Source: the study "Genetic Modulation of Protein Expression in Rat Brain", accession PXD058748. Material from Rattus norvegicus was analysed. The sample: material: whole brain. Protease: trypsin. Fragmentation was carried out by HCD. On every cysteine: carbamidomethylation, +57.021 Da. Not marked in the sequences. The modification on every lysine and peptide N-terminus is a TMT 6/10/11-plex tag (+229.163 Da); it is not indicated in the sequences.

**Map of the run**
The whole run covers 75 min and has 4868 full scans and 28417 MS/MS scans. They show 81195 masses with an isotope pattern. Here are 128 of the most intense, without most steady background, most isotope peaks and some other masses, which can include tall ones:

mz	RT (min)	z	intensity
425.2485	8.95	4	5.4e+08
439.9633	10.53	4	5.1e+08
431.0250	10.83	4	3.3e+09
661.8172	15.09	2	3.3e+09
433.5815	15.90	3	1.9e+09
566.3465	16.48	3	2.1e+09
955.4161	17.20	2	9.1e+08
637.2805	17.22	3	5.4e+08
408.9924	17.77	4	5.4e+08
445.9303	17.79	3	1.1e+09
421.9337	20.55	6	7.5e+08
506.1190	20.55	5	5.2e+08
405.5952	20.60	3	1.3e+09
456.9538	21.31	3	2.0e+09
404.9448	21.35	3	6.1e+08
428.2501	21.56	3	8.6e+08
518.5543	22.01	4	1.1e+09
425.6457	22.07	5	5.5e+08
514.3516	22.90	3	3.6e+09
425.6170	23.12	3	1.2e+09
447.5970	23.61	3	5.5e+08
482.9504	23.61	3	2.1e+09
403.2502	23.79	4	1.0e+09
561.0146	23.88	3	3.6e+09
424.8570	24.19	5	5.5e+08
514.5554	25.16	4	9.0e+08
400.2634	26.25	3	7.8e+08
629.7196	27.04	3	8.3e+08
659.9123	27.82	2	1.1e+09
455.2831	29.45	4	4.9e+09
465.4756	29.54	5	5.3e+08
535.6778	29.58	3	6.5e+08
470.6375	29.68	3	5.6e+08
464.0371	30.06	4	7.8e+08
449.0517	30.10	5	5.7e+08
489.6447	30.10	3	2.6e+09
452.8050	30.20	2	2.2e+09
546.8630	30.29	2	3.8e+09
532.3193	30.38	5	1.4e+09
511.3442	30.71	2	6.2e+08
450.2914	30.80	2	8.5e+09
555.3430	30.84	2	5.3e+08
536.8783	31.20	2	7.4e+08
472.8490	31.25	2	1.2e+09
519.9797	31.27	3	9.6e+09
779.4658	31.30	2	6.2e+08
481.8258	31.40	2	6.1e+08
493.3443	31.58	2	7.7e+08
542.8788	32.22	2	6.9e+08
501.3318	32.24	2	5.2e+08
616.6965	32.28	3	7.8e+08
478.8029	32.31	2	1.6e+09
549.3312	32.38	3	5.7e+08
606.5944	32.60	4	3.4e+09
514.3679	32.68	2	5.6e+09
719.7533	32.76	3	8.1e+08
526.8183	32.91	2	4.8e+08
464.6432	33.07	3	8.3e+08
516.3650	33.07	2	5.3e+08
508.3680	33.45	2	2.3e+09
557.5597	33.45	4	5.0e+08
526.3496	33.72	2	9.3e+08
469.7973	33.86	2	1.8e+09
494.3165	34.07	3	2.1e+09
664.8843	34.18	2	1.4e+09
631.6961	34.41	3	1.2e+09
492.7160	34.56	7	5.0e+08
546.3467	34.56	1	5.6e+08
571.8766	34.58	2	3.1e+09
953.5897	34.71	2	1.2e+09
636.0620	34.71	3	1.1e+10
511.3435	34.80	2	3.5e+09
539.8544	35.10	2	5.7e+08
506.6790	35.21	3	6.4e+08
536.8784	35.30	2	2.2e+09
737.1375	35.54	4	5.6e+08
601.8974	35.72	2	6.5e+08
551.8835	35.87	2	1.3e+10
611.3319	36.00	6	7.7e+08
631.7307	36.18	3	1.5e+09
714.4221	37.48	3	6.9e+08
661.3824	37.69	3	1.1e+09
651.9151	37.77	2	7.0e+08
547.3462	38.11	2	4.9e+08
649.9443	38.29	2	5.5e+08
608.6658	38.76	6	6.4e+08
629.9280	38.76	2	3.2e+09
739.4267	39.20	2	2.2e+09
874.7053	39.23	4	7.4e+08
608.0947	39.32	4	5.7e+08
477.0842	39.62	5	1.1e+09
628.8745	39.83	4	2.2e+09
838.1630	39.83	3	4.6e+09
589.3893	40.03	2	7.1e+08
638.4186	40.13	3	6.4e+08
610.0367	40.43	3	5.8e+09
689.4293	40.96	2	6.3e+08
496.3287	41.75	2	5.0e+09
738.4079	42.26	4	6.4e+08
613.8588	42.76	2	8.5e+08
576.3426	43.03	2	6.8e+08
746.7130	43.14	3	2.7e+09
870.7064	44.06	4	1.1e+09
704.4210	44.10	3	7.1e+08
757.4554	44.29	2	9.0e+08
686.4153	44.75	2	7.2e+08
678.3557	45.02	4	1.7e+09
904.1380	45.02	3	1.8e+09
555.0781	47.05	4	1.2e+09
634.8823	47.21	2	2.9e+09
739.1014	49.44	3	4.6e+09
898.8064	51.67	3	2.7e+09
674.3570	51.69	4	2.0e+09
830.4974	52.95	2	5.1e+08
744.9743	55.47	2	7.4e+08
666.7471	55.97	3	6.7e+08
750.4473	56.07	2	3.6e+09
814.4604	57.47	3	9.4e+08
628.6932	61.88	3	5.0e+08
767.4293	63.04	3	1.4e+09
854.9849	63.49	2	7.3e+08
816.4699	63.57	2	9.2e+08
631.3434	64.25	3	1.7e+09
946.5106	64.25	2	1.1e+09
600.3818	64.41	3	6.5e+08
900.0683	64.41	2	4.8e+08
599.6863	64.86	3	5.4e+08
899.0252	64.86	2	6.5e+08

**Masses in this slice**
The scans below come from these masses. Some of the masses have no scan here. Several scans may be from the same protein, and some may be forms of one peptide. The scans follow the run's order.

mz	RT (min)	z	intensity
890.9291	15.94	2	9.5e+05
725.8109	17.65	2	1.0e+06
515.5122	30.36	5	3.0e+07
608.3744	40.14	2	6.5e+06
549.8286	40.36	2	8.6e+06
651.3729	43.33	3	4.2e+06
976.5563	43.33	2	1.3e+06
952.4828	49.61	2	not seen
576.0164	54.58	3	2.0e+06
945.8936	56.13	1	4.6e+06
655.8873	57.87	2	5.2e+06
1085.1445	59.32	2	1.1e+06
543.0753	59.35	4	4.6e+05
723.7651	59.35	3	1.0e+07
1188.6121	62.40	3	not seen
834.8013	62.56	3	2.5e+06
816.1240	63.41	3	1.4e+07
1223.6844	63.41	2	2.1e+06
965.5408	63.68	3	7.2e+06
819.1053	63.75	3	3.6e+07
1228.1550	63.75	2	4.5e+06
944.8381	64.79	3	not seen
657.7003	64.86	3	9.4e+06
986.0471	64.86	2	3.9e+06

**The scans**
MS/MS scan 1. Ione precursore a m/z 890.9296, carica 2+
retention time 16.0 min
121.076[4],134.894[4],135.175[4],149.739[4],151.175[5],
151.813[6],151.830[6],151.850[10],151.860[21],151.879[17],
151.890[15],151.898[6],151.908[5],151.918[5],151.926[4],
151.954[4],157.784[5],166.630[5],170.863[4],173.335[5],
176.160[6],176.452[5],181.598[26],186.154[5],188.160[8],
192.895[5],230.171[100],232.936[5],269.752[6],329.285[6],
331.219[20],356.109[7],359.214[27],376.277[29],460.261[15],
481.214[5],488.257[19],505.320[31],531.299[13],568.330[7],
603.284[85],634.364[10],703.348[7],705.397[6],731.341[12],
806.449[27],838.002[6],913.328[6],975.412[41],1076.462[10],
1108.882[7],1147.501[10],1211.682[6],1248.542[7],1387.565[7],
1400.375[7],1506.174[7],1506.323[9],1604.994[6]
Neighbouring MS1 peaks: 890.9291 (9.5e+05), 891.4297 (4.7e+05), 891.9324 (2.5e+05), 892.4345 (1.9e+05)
Proposed sequence: EEDQEDTAEEK, 99%
Assigned peaks: 230.17 intact tag, 331.22 a1, 359.21 b1, 376.28 y1, 460.26 a2, 488.26 b2, 505.32 y2, 603.28 b3, 634.36 y3, 703.35 a4, 705.40 y4, 731.34 b4, 806.45 y5, 975.41 b6, 1076.46 b7, 1147.50 b8, 1387.57 b10-18

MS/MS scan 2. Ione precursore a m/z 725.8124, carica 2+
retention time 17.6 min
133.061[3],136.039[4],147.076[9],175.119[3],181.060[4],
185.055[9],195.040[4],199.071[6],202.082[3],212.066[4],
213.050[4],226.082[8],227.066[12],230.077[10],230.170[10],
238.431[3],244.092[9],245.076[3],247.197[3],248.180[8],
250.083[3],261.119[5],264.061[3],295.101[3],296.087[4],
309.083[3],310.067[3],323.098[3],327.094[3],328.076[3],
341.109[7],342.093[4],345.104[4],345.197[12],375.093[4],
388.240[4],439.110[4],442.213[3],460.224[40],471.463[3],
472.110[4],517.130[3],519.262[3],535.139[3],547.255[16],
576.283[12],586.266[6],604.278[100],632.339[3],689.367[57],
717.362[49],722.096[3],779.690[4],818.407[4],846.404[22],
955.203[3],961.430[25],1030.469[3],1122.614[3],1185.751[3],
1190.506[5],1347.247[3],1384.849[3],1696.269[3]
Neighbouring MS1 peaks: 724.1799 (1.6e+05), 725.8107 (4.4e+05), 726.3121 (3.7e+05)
Proposed sequence: DDSGIEDNDNQ, 99%
Assigned peaks: 147.08 y1, 202.08 internal DN-28, 227.07 internal ED-18, 230.08 internal DN, 230.17 intact tag, 244.09 y2-17, 245.08 internal ED, 261.12 y2, 345.10 internal DND, 345.20 b1, 442.21 b2-18, 460.22 b2, 519.26 a3, 547.26 b3, 576.28 a4, 586.27 b4-18, 604.28 b4, 689.37 a5, 717.36 b5, 818.41 a6, 846.40 b6, 961.43 b7, 1190.51 b9

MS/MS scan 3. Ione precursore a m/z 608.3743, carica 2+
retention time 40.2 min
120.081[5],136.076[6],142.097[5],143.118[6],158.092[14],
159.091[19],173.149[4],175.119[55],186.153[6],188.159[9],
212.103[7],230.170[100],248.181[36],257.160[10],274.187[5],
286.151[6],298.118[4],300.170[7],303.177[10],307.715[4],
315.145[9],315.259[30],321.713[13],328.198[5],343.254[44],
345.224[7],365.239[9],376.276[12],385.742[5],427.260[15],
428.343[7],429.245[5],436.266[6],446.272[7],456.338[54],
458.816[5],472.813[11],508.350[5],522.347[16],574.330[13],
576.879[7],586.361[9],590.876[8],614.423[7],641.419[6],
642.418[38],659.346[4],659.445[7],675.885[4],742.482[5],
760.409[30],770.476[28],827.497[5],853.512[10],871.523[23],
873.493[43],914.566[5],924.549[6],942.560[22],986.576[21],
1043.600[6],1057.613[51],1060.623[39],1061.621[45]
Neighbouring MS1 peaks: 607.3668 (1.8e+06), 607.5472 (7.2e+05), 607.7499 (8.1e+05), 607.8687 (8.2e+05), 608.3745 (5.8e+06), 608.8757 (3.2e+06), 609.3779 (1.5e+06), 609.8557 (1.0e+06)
Proposed sequence: LLWQTAVR, 99%
Assigned peaks: 158.09 y1-17, 159.09 W immonium, 175.12 y1, 230.17 intact tag, 257.16 y2-17, 274.19 y2, 300.17 internal LW, 315.15 internal WQ, 315.26 a1, 328.20 y3-17, 343.25 b1, 345.22 y3, 428.34 a2, 429.25 y4-17, 446.27 y4, 456.34 b2, 574.33 y5, 614.42 a3, 642.42 b3, 742.48 a4, 760.41 y6, 770.48 b4, 853.51 b5-18, 871.52 b5, 873.49 y7, 914.57 a6, 924.55 b6-18, 942.56 b6

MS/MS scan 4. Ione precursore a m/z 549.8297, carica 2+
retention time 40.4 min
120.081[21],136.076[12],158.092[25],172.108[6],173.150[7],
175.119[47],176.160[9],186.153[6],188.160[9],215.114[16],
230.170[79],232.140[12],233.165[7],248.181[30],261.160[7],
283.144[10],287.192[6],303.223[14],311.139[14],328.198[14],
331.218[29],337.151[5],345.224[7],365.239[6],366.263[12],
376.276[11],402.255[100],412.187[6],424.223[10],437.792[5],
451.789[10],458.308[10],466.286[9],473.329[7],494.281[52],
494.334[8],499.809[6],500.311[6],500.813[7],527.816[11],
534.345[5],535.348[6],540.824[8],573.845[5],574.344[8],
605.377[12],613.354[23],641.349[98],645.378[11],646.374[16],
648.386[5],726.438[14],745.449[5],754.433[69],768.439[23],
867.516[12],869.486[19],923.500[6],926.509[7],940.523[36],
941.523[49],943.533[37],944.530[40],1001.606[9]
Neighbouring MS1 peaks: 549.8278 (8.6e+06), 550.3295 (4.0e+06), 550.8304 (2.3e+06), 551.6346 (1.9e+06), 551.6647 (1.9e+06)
Proposed sequence: TYFLLGR, 99%
Assigned peaks: 120.08 F immonium, 136.08 Y immonium, 158.09 y1-17, 175.12 y1, 215.11 y2-17, 230.17 intact tag, 232.14 y2, 233.17 internal FL-28, 261.16 internal FL, 283.14 internal YF-28, 303.22 a1, 311.14 internal YF, 328.20 y3-17, 331.22 b1, 345.22 y3, 424.22 internal YFL, 458.31 y4, 466.29 a2, 494.28 b2, 540.82 prec-18^2, 605.38 y5, 613.35 a3, 641.35 b3, 726.44 a4, 754.43 b4, 768.44 y6, 867.52 b5

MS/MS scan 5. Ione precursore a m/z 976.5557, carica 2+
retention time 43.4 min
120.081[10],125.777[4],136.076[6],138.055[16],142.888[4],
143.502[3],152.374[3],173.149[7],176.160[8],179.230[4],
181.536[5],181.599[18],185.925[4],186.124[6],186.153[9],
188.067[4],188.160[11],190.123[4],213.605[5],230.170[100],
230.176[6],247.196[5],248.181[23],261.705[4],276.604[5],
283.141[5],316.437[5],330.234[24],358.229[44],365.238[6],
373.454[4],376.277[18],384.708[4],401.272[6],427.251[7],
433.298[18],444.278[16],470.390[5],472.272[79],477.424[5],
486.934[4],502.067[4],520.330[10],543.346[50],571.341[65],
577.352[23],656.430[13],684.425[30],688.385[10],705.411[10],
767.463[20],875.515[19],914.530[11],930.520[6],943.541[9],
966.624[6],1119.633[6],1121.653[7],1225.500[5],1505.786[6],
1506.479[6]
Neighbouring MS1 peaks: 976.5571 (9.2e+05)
Proposed sequence: QNVIM[Oxidation]FVGLQGSGK, 99%
Assigned peaks: 120.08 F immonium, 230.17 intact tag, 330.23 a1, 358.23 b1, 376.28 y1, 433.30 y2, 444.28 a2, 472.27 b2, 520.33 y3, 543.35 a3, 571.34 b3, 577.35 y4, 656.43 a4, 684.43 b4, 688.39 y5-17, 705.41 y5, 767.46 b5-64, 875.52 y7, 914.53 b6-64, 1121.65 y9

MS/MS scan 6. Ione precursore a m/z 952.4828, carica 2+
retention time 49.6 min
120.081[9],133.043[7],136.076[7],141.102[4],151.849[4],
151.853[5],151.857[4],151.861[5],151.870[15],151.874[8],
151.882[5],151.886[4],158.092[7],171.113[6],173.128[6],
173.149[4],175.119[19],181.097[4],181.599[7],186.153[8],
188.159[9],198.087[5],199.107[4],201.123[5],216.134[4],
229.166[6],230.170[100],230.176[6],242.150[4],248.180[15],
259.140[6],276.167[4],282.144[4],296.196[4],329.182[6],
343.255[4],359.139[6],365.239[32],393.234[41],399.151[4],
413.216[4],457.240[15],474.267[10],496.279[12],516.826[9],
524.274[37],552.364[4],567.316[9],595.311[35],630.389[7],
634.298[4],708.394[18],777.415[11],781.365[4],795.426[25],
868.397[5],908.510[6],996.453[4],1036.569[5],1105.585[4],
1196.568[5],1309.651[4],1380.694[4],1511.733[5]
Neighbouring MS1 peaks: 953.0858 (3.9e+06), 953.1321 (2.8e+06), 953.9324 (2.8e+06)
Proposed sequence: YMALSLQSFCPTTR, 99%
Assigned peaks: 120.08 F immonium, 133.04 C(cam) immonium, 136.08 Y immonium, 158.09 y1-17, 171.11 internal PT-28, 173.13 internal LS-28, 175.12 y1, 181.10 internal PT-18, 199.11 internal PT, 201.12 internal LS, 230.17 intact tag, 242.15 internal LQ, 259.14 y2-17, 276.17 y2, 329.18 internal SLQ, 359.14 internal CPT, 365.24 a1, 393.23 b1, 457.24 y4-17, 474.27 y4, 496.28 a2, 524.27 b2, 567.32 a3, 595.31 b3, 634.30 y5, 708.39 b4, 777.42 b5-18, 781.37 y6, 795.43 b5, 868.40 y7, 908.51 b6, 996.45 y8, 1036.57 b7, 1105.59 b8-18, 1196.57 y10, 1309.65 y11, 1380.69 y12, 1511.73 y13

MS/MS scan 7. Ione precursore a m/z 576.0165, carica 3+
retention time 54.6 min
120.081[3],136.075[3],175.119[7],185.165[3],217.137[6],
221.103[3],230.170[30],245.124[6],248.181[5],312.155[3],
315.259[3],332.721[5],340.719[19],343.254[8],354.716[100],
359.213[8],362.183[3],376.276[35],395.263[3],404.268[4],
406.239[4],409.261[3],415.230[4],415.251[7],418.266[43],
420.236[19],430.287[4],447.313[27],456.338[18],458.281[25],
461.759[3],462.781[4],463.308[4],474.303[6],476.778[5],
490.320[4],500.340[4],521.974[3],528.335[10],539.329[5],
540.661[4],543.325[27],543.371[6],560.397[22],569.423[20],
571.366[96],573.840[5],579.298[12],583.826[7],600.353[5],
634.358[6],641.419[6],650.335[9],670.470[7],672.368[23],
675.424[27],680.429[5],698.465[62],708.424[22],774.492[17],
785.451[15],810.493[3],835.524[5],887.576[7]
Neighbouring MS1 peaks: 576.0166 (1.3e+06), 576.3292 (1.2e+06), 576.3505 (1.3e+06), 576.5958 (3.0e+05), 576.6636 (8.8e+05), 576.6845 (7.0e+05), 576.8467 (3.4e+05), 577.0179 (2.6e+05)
Proposed sequence: EVLHMLVDLAK, 99%
Assigned peaks: 230.17 intact tag, 354.72 b4^2, 359.21 b1, 376.28 y1, 420.24 b5^2, 430.29 a2, 447.31 y2, 458.28 b2, 476.78 b6^2, 543.37 a3, 560.40 y3, 571.37 b3, 583.83 b8^2, 675.42 y4, 680.43 a4, 708.42 b4, 774.49 y5, 887.58 y6

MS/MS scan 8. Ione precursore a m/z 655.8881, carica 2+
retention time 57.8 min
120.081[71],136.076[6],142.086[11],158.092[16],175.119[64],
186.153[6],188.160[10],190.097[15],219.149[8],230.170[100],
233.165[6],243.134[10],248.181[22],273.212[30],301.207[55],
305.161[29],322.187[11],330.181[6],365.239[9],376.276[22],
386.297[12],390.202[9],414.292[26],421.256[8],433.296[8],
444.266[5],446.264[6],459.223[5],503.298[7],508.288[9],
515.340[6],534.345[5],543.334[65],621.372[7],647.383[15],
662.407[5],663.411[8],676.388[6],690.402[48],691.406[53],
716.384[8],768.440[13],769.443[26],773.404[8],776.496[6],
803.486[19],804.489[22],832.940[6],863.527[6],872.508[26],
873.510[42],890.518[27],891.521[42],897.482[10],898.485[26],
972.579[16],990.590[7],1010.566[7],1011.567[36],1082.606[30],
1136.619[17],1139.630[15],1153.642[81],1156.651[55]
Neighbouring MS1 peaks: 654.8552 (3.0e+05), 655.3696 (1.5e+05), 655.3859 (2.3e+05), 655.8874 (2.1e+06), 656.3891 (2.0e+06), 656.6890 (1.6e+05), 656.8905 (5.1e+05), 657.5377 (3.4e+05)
Proposed sequence: AIEFLSVFR, 99%
Assigned peaks: 120.08 F immonium, 158.09 y1-17, 175.12 y1, 230.17 intact tag, 243.13 internal IE, 273.21 a1, 301.21 b1, 305.16 y2-17, 322.19 y2, 386.30 a2, 390.20 internal IEF, 414.29 b2, 421.26 y3, 508.29 y4, 515.34 a3, 543.33 b3, 621.37 y5, 662.41 a4, 690.40 b4, 768.44 y6, 803.49 b5, 872.51 b6-18, 890.52 b6, 897.48 y7, 1010.57 y8

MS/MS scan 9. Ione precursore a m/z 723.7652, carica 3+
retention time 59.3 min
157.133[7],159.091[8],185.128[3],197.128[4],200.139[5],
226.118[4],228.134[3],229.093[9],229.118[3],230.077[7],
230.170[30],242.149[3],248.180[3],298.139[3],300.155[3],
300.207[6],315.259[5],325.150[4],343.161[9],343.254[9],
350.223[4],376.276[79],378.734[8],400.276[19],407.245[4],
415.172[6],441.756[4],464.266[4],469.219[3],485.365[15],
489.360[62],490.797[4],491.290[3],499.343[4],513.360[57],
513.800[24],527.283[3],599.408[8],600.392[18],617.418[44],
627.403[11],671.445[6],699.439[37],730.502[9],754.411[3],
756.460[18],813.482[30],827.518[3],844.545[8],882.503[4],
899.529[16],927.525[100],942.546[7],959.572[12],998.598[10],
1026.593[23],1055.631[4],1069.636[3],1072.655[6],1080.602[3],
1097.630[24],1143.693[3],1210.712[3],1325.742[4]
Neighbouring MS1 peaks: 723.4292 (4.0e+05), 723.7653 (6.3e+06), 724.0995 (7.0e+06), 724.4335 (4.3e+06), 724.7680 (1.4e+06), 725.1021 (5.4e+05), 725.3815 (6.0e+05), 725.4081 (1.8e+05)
Proposed sequence: LGIWGGNVALDNLQIK, 99%
Assigned peaks: 157.13 internal AL-28, 159.09 W immonium, 185.13 internal AL, 200.14 internal NL-28, 228.13 internal NL, 229.09 internal GGN, 229.12 internal LD, 230.08 internal DN, 230.17 intact tag, 242.15 internal LQ, 300.16 internal ALD, 315.26 a1, 343.16 internal LDN, 343.25 b1, 376.28 y1, 400.28 b2, 415.17 internal WGGN, 485.37 a3, 489.36 y2, 513.36 b3, 599.41 y3-18, 600.39 y3-17, 617.42 y3, 671.45 a4, 699.44 b4, 730.50 y4, 756.46 b5, 813.48 b6, 827.52 y5-17, 844.55 y5, 899.53 a7, 927.53 b7, 942.55 y6-17, 959.57 y6, 998.60 a8, 1026.59 b8, 1055.63 y7-17, 1069.64 a9, 1072.66 y7, 1080.60 b9-17, 1097.63 b9, 1143.69 y8, 1210.71 b10, 1325.74 b11

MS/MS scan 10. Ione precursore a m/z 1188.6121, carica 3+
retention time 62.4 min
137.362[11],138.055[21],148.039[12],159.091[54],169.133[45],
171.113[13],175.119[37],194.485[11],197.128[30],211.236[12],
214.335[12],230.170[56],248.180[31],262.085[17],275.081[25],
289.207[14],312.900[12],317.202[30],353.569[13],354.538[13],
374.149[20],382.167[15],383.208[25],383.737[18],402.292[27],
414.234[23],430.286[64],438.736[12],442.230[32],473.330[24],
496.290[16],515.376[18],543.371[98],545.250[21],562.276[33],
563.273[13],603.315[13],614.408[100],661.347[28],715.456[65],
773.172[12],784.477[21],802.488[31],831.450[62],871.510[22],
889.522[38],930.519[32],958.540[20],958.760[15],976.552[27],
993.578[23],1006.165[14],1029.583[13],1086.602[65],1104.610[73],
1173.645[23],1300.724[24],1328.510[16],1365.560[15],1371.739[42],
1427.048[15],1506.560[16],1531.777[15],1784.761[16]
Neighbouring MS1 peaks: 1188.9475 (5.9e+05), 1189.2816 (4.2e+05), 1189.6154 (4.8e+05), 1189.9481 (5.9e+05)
Proposed sequence: SILATSSSQPVWLTAM[Oxidation]NCPTSGVVGLVNCLR, 99%
Assigned peaks: 159.09 W immonium, 169.13 internal PV-28, 171.11 internal GL, 175.12 y1, 197.13 internal PV, 230.17 intact tag, 262.09 internal M[Oxidation]N, 275.08 internal NC, 289.21 a1, 317.20 b1, 374.15 internal VNC, 383.21 internal PVW, 402.29 a2, 430.29 b2, 442.23 internal PTSGV, 496.29 internal PVWL, 515.38 a3, 543.37 b3, 545.25 y4-17, 562.28 y4, 614.41 b4, 661.35 y5, 715.46 b5, 784.48 b6-18, 802.49 b6, 831.45 y7, 871.51 b7-18, 889.52 b7, 930.52 y8, 958.54 b8-18, 976.55 b8, 1029.58 y9, 1086.60 y10, 1104.61 b9, 1173.65 y11, 1300.72 b11, 1371.74 y13, 1531.78 y14

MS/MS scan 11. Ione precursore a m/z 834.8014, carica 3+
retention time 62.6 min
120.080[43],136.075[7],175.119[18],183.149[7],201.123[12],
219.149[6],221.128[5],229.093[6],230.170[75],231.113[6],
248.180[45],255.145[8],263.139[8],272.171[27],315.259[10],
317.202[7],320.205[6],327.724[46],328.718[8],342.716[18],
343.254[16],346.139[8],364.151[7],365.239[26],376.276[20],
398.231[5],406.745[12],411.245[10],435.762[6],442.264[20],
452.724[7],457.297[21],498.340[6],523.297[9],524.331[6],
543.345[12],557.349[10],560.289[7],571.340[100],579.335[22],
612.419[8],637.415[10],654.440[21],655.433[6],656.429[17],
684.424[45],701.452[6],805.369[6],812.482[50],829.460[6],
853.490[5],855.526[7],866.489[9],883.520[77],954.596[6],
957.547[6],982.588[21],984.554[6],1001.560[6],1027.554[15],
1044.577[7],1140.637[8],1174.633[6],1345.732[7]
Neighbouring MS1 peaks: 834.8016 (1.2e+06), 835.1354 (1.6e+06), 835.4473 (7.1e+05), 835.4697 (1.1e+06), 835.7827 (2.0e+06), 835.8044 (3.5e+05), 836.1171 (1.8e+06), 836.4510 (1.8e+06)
Proposed sequence: LNNLQAVFTDLSSTDLIRPR, 99%
Assigned peaks: 120.08 F immonium, 175.12 y1, 201.12 internal LS, 229.09 internal NN, 230.17 intact tag, 255.15 y2-17, 272.17 y2, 315.26 a1, 327.72 y5^2, 343.25 b1, 346.14 internal FTD-18, 364.15 internal FTD, 411.25 y3-17, 435.76 y7^2, 457.30 b2, 524.33 y4-17, 543.35 a3, 571.34 b3, 579.34 y10^2, 637.42 y5-17, 654.44 y5, 656.43 a4, 684.42 b4, 812.48 b5, 853.49 y7-17, 855.53 a6, 866.49 b6-17, 883.52 b6, 954.60 a7, 957.55 y8, 982.59 b7, 1027.55 y9-17, 1044.58 y9, 1140.64 y10-17, 1345.73 b10

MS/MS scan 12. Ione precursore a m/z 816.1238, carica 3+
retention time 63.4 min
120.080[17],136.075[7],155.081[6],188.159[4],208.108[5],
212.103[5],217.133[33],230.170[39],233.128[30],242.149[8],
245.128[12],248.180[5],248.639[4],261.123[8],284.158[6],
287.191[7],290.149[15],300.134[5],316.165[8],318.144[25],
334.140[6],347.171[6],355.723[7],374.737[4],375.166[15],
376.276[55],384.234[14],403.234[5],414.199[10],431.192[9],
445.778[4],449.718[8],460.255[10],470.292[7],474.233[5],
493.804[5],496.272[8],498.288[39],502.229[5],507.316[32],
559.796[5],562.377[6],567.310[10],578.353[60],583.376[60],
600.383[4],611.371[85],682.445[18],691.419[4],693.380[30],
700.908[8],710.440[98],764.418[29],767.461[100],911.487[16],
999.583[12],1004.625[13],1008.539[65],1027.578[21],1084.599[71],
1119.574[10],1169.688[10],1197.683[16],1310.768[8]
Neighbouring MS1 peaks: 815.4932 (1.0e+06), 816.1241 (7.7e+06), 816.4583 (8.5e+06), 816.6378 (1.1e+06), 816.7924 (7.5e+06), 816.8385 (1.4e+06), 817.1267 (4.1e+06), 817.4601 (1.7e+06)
Proposed sequence: GPNIVGPYGILQPFADAMK, 99%
Assigned peaks: 120.08 F immonium, 136.08 Y immonium, 155.08 internal GP, 212.10 internal PN, 217.13 internal PF-28, 230.17 intact tag, 233.13 internal PY-28, 242.15 internal LQ, 245.13 internal PF, 261.12 internal PY, 287.19 b1, 316.17 internal PFA, 318.14 internal GPY, 334.14 internal FAD, 375.17 internal GPYG, 376.28 y1, 431.19 internal PFAD, 470.29 a3, 498.29 b3, 502.23 internal PFADA, 507.32 y2, 559.80 y8-18^2, 578.35 y3, 583.38 a4, 611.37 b4, 682.45 a5, 693.38 y4, 710.44 b5, 764.42 y5, 767.46 b6, 911.49 y6, 999.58 a8, 1008.54 y7, 1027.58 b8, 1084.60 b9, 1119.57 y8-17, 1169.69 a10, 1197.68 b10, 1310.77 b11

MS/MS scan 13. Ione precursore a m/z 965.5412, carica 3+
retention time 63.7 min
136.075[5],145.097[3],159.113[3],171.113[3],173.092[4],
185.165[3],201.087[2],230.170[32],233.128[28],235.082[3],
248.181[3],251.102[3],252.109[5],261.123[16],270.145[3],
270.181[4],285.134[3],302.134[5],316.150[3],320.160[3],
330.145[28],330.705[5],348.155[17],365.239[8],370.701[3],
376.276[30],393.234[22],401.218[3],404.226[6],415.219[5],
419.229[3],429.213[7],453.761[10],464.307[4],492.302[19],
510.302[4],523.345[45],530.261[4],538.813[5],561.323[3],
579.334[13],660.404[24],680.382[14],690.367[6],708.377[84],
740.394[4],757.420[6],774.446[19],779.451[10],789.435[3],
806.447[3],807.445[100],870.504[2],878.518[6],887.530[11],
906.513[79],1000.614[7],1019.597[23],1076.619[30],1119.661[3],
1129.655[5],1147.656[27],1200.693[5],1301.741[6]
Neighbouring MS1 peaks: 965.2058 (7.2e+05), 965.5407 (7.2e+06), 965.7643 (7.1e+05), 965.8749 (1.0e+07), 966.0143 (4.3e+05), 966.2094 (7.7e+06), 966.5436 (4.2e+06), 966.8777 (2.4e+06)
Proposed sequence: YVSEVVIGAPYSVTAELLNHFK, 99%
Assigned peaks: 136.08 Y immonium, 145.10 internal TA-28, 171.11 internal IG, 173.09 internal TA, 201.09 internal AE, 230.17 intact tag, 233.13 internal PY-28, 251.10 internal YS, 252.11 internal NH, 261.12 internal PY, 270.18 internal VIG, 285.13 internal HF, 302.13 internal TAE, 316.15 internal VSE, 330.15 internal PYS-18, 330.71 y3^2, 348.16 internal PYS, 365.24 a1, 376.28 y1, 393.23 b1, 415.22 internal VSEV, 464.31 a2, 492.30 b2, 523.35 y2, 561.32 b3-18, 579.33 b3, 660.40 y3, 680.38 a4, 690.37 b4-18, 708.38 b4, 757.42 y4-17, 774.45 y4, 779.45 a5, 789.44 b5-18, 807.45 b5, 870.50 y5-17, 878.52 a6, 887.53 y5, 906.51 b6, 1000.61 y6, 1019.60 b7, 1076.62 b8, 1119.66 a9, 1129.66 y7, 1147.66 b9, 1200.69 y8, 1301.74 y9

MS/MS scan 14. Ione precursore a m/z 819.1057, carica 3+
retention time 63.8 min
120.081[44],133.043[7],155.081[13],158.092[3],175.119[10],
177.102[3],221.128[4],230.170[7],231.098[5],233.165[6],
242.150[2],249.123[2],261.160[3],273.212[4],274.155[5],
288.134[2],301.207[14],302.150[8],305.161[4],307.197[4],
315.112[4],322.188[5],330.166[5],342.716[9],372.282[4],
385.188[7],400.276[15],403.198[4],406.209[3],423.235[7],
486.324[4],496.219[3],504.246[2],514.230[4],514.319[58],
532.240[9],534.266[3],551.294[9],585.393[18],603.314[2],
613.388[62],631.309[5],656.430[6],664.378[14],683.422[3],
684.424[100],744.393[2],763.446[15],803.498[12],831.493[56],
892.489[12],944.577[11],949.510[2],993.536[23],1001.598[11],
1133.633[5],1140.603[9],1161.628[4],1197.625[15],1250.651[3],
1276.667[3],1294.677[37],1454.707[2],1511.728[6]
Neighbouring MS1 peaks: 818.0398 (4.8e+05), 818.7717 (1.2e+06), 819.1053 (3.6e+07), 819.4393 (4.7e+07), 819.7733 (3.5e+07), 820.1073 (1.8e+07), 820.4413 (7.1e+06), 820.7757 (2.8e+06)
Proposed sequence: AVNVAFLGCPGFTEVLQTFR, 99%
Assigned peaks: 120.08 F immonium, 133.04 C(cam) immonium, 155.08 internal PG, 158.09 y1-17, 175.12 y1, 221.13 internal FT-28, 230.17 intact tag, 231.10 internal TE, 233.17 internal FL-28, 242.15 internal LQ, 249.12 internal FT, 261.16 internal FL, 273.21 a1, 301.21 b1, 302.15 internal PGF, 305.16 y2-17, 315.11 internal GCP, 322.19 y2, 330.17 internal TEV, 372.28 a2, 400.28 b2, 403.20 internal PGFT, 406.21 y3-17, 423.24 y3, 486.32 a3, 514.32 b3, 532.24 internal PGFTE, 534.27 y4-17, 551.29 y4, 585.39 a4, 613.39 b4, 631.31 internal PGFTEV, 656.43 a5, 664.38 y5, 684.42 b5, 763.45 y6, 803.50 a6, 831.49 b6, 892.49 y7, 944.58 b7, 993.54 y8, 1001.60 b8, 1133.63 a9, 1140.60 y9, 1161.63 b9, 1197.63 y10, 1276.67 y11-18, 1294.68 y11, 1454.71 y12, 1511.73 y13

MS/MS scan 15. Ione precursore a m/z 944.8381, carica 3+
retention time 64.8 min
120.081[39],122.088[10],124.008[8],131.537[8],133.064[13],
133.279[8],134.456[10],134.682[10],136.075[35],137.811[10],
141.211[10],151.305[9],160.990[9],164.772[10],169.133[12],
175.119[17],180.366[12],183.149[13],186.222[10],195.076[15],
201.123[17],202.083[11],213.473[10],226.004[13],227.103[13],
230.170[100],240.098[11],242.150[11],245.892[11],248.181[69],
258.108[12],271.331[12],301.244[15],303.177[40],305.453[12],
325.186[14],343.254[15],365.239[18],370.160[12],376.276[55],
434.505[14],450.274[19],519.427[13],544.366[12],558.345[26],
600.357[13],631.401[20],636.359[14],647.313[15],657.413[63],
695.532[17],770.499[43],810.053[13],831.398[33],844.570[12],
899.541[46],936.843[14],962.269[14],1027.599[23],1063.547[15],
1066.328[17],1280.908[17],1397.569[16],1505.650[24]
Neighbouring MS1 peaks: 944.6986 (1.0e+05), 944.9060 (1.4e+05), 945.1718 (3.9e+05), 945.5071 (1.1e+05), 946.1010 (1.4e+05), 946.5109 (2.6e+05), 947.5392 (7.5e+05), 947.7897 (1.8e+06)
Proposed sequence: LTNVLEQVLNSGLVIDGTM[Oxidation]ATDQR, 90%
Assigned peaks: 175.12 y1, 230.17 intact tag, 303.18 y2, 343.25 b1, 558.35 b3, 657.41 b4, 770.50 b5, 831.40 y8-64, 899.54 b6, 1027.60 b7

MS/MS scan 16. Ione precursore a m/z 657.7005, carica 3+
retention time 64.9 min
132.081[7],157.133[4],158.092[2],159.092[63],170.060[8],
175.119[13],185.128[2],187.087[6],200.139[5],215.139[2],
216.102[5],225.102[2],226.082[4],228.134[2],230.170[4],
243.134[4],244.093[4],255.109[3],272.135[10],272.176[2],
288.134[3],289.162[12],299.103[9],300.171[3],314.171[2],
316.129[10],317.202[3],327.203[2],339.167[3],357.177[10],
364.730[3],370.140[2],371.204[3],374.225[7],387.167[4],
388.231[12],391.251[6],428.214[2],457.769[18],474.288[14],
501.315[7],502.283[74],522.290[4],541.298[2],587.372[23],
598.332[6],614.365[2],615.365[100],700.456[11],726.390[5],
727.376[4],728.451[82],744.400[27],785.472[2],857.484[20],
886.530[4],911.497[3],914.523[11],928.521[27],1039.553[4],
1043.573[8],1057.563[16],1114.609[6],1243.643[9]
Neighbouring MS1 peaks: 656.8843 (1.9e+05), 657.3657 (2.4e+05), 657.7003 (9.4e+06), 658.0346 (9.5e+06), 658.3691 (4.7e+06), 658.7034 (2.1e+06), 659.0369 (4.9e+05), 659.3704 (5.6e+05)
Proposed sequence: SGQLLWEALENLVNR, 99%
Assigned peaks: 157.13 internal AL-28, 158.09 y1-17, 159.09 W immonium, 175.12 y1, 185.13 internal AL, 200.14 internal NL-28, 215.14 internal LE-28, 226.08 internal EN-18, 228.13 internal NL, 230.17 intact tag, 243.13 internal LE, 244.09 internal EN, 272.14 y2-17, 272.18 internal LW-28, 288.13 internal WE-28, 289.16 y2, 300.17 internal LW, 314.17 internal EAL, 316.13 internal WE, 317.20 b1, 327.20 internal NLV, 339.17 internal LEN-18, 357.18 internal LEN, 371.20 y3-17, 374.23 b2, 387.17 internal WEA, 388.23 y3, 428.21 internal ALEN, 474.29 a3, 501.32 y4, 502.28 b3, 587.37 a4, 615.37 b4, 700.46 a5, 726.39 y6-18, 727.38 y6-17, 728.45 b5, 744.40 y6, 857.48 y7, 886.53 a6, 911.50 y8-17, 914.52 b6, 928.52 y8, 1039.55 y9-18, 1043.57 b7, 1057.56 y9, 1114.61 b8, 1243.64 y10

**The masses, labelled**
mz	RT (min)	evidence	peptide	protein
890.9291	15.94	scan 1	EEDQEDTAEEK	Vps13c
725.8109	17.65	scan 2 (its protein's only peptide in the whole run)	DDSGIEDNDNQ	Yap1 (rests on one peptide)
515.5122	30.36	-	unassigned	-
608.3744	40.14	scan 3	LLWQTAVR	Adcy8
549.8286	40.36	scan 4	TYFLLGR	Adcy8
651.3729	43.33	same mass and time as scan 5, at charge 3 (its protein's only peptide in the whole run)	QNVIM[Oxidation]FVGLQGSGK	Srp54 (rests on one peptide)
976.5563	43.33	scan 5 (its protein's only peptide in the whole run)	QNVIM[Oxidation]FVGLQGSGK	Srp54 (rests on one peptide)
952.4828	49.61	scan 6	YMALSLQSFCPTTR	Ampd2
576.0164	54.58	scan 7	EVLHMLVDLAK	Gpi
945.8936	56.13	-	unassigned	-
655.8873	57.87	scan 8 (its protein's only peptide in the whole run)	AIEFLSVFR	Trmt5 (rests on one peptide)
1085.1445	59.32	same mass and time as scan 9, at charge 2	LGIWGGNVALDNLQIK	Vps13c
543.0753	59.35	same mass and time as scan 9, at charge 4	LGIWGGNVALDNLQIK	Vps13c
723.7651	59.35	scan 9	LGIWGGNVALDNLQIK	Vps13c
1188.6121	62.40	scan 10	SILATSSSQPVWLTAM[Oxidation]NCPTSGVVGLVNCLR	Fasn
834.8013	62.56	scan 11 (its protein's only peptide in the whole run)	LNNLQAVFTDLSSTDLIRPR	Dock5 (rests on one peptide)
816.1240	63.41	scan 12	GPNIVGPYGILQPFADAMK	Mt-nd1
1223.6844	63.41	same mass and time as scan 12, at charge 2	GPNIVGPYGILQPFADAMK	Mt-nd1
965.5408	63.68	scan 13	YVSEVVIGAPYSVTAELLNHFK	Pcyt2
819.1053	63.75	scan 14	AVNVAFLGCPGFTEVLQTFR	D2hgdh
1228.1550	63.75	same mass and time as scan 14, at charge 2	AVNVAFLGCPGFTEVLQTFR	D2hgdh
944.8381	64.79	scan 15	LTNVLEQVLNSGLVIDGTM[Oxidation]ATDQR	D2hgdh
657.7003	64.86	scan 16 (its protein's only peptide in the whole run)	SGQLLWEALENLVNR	Inf2 (rests on one peptide)
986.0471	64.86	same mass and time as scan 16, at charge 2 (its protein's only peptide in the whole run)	SGQLLWEALENLVNR	Inf2 (rests on one peptide)

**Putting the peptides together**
- Scans 1 and 9: 2 peptides of Vacuolar protein sorting 13 homolog C (Vps13c, A0A8I5ZMR7). These scans cover residues 29-44 and 2197-2207 of its 3718 residues.
- Scans 3 and 4: 2 peptides of Adenylate cyclase type 8 (Adcy8, P40146). These scans cover residues 36-43 and 1164-1170 of its 1248 residues.
- Scans 14 and 15: 2 peptides of D-2-hydroxyglutarate dehydrogenase, mitochondrial (D2hgdh, P84850). These scans cover residues 292-311 and 368-391 of its 535 residues.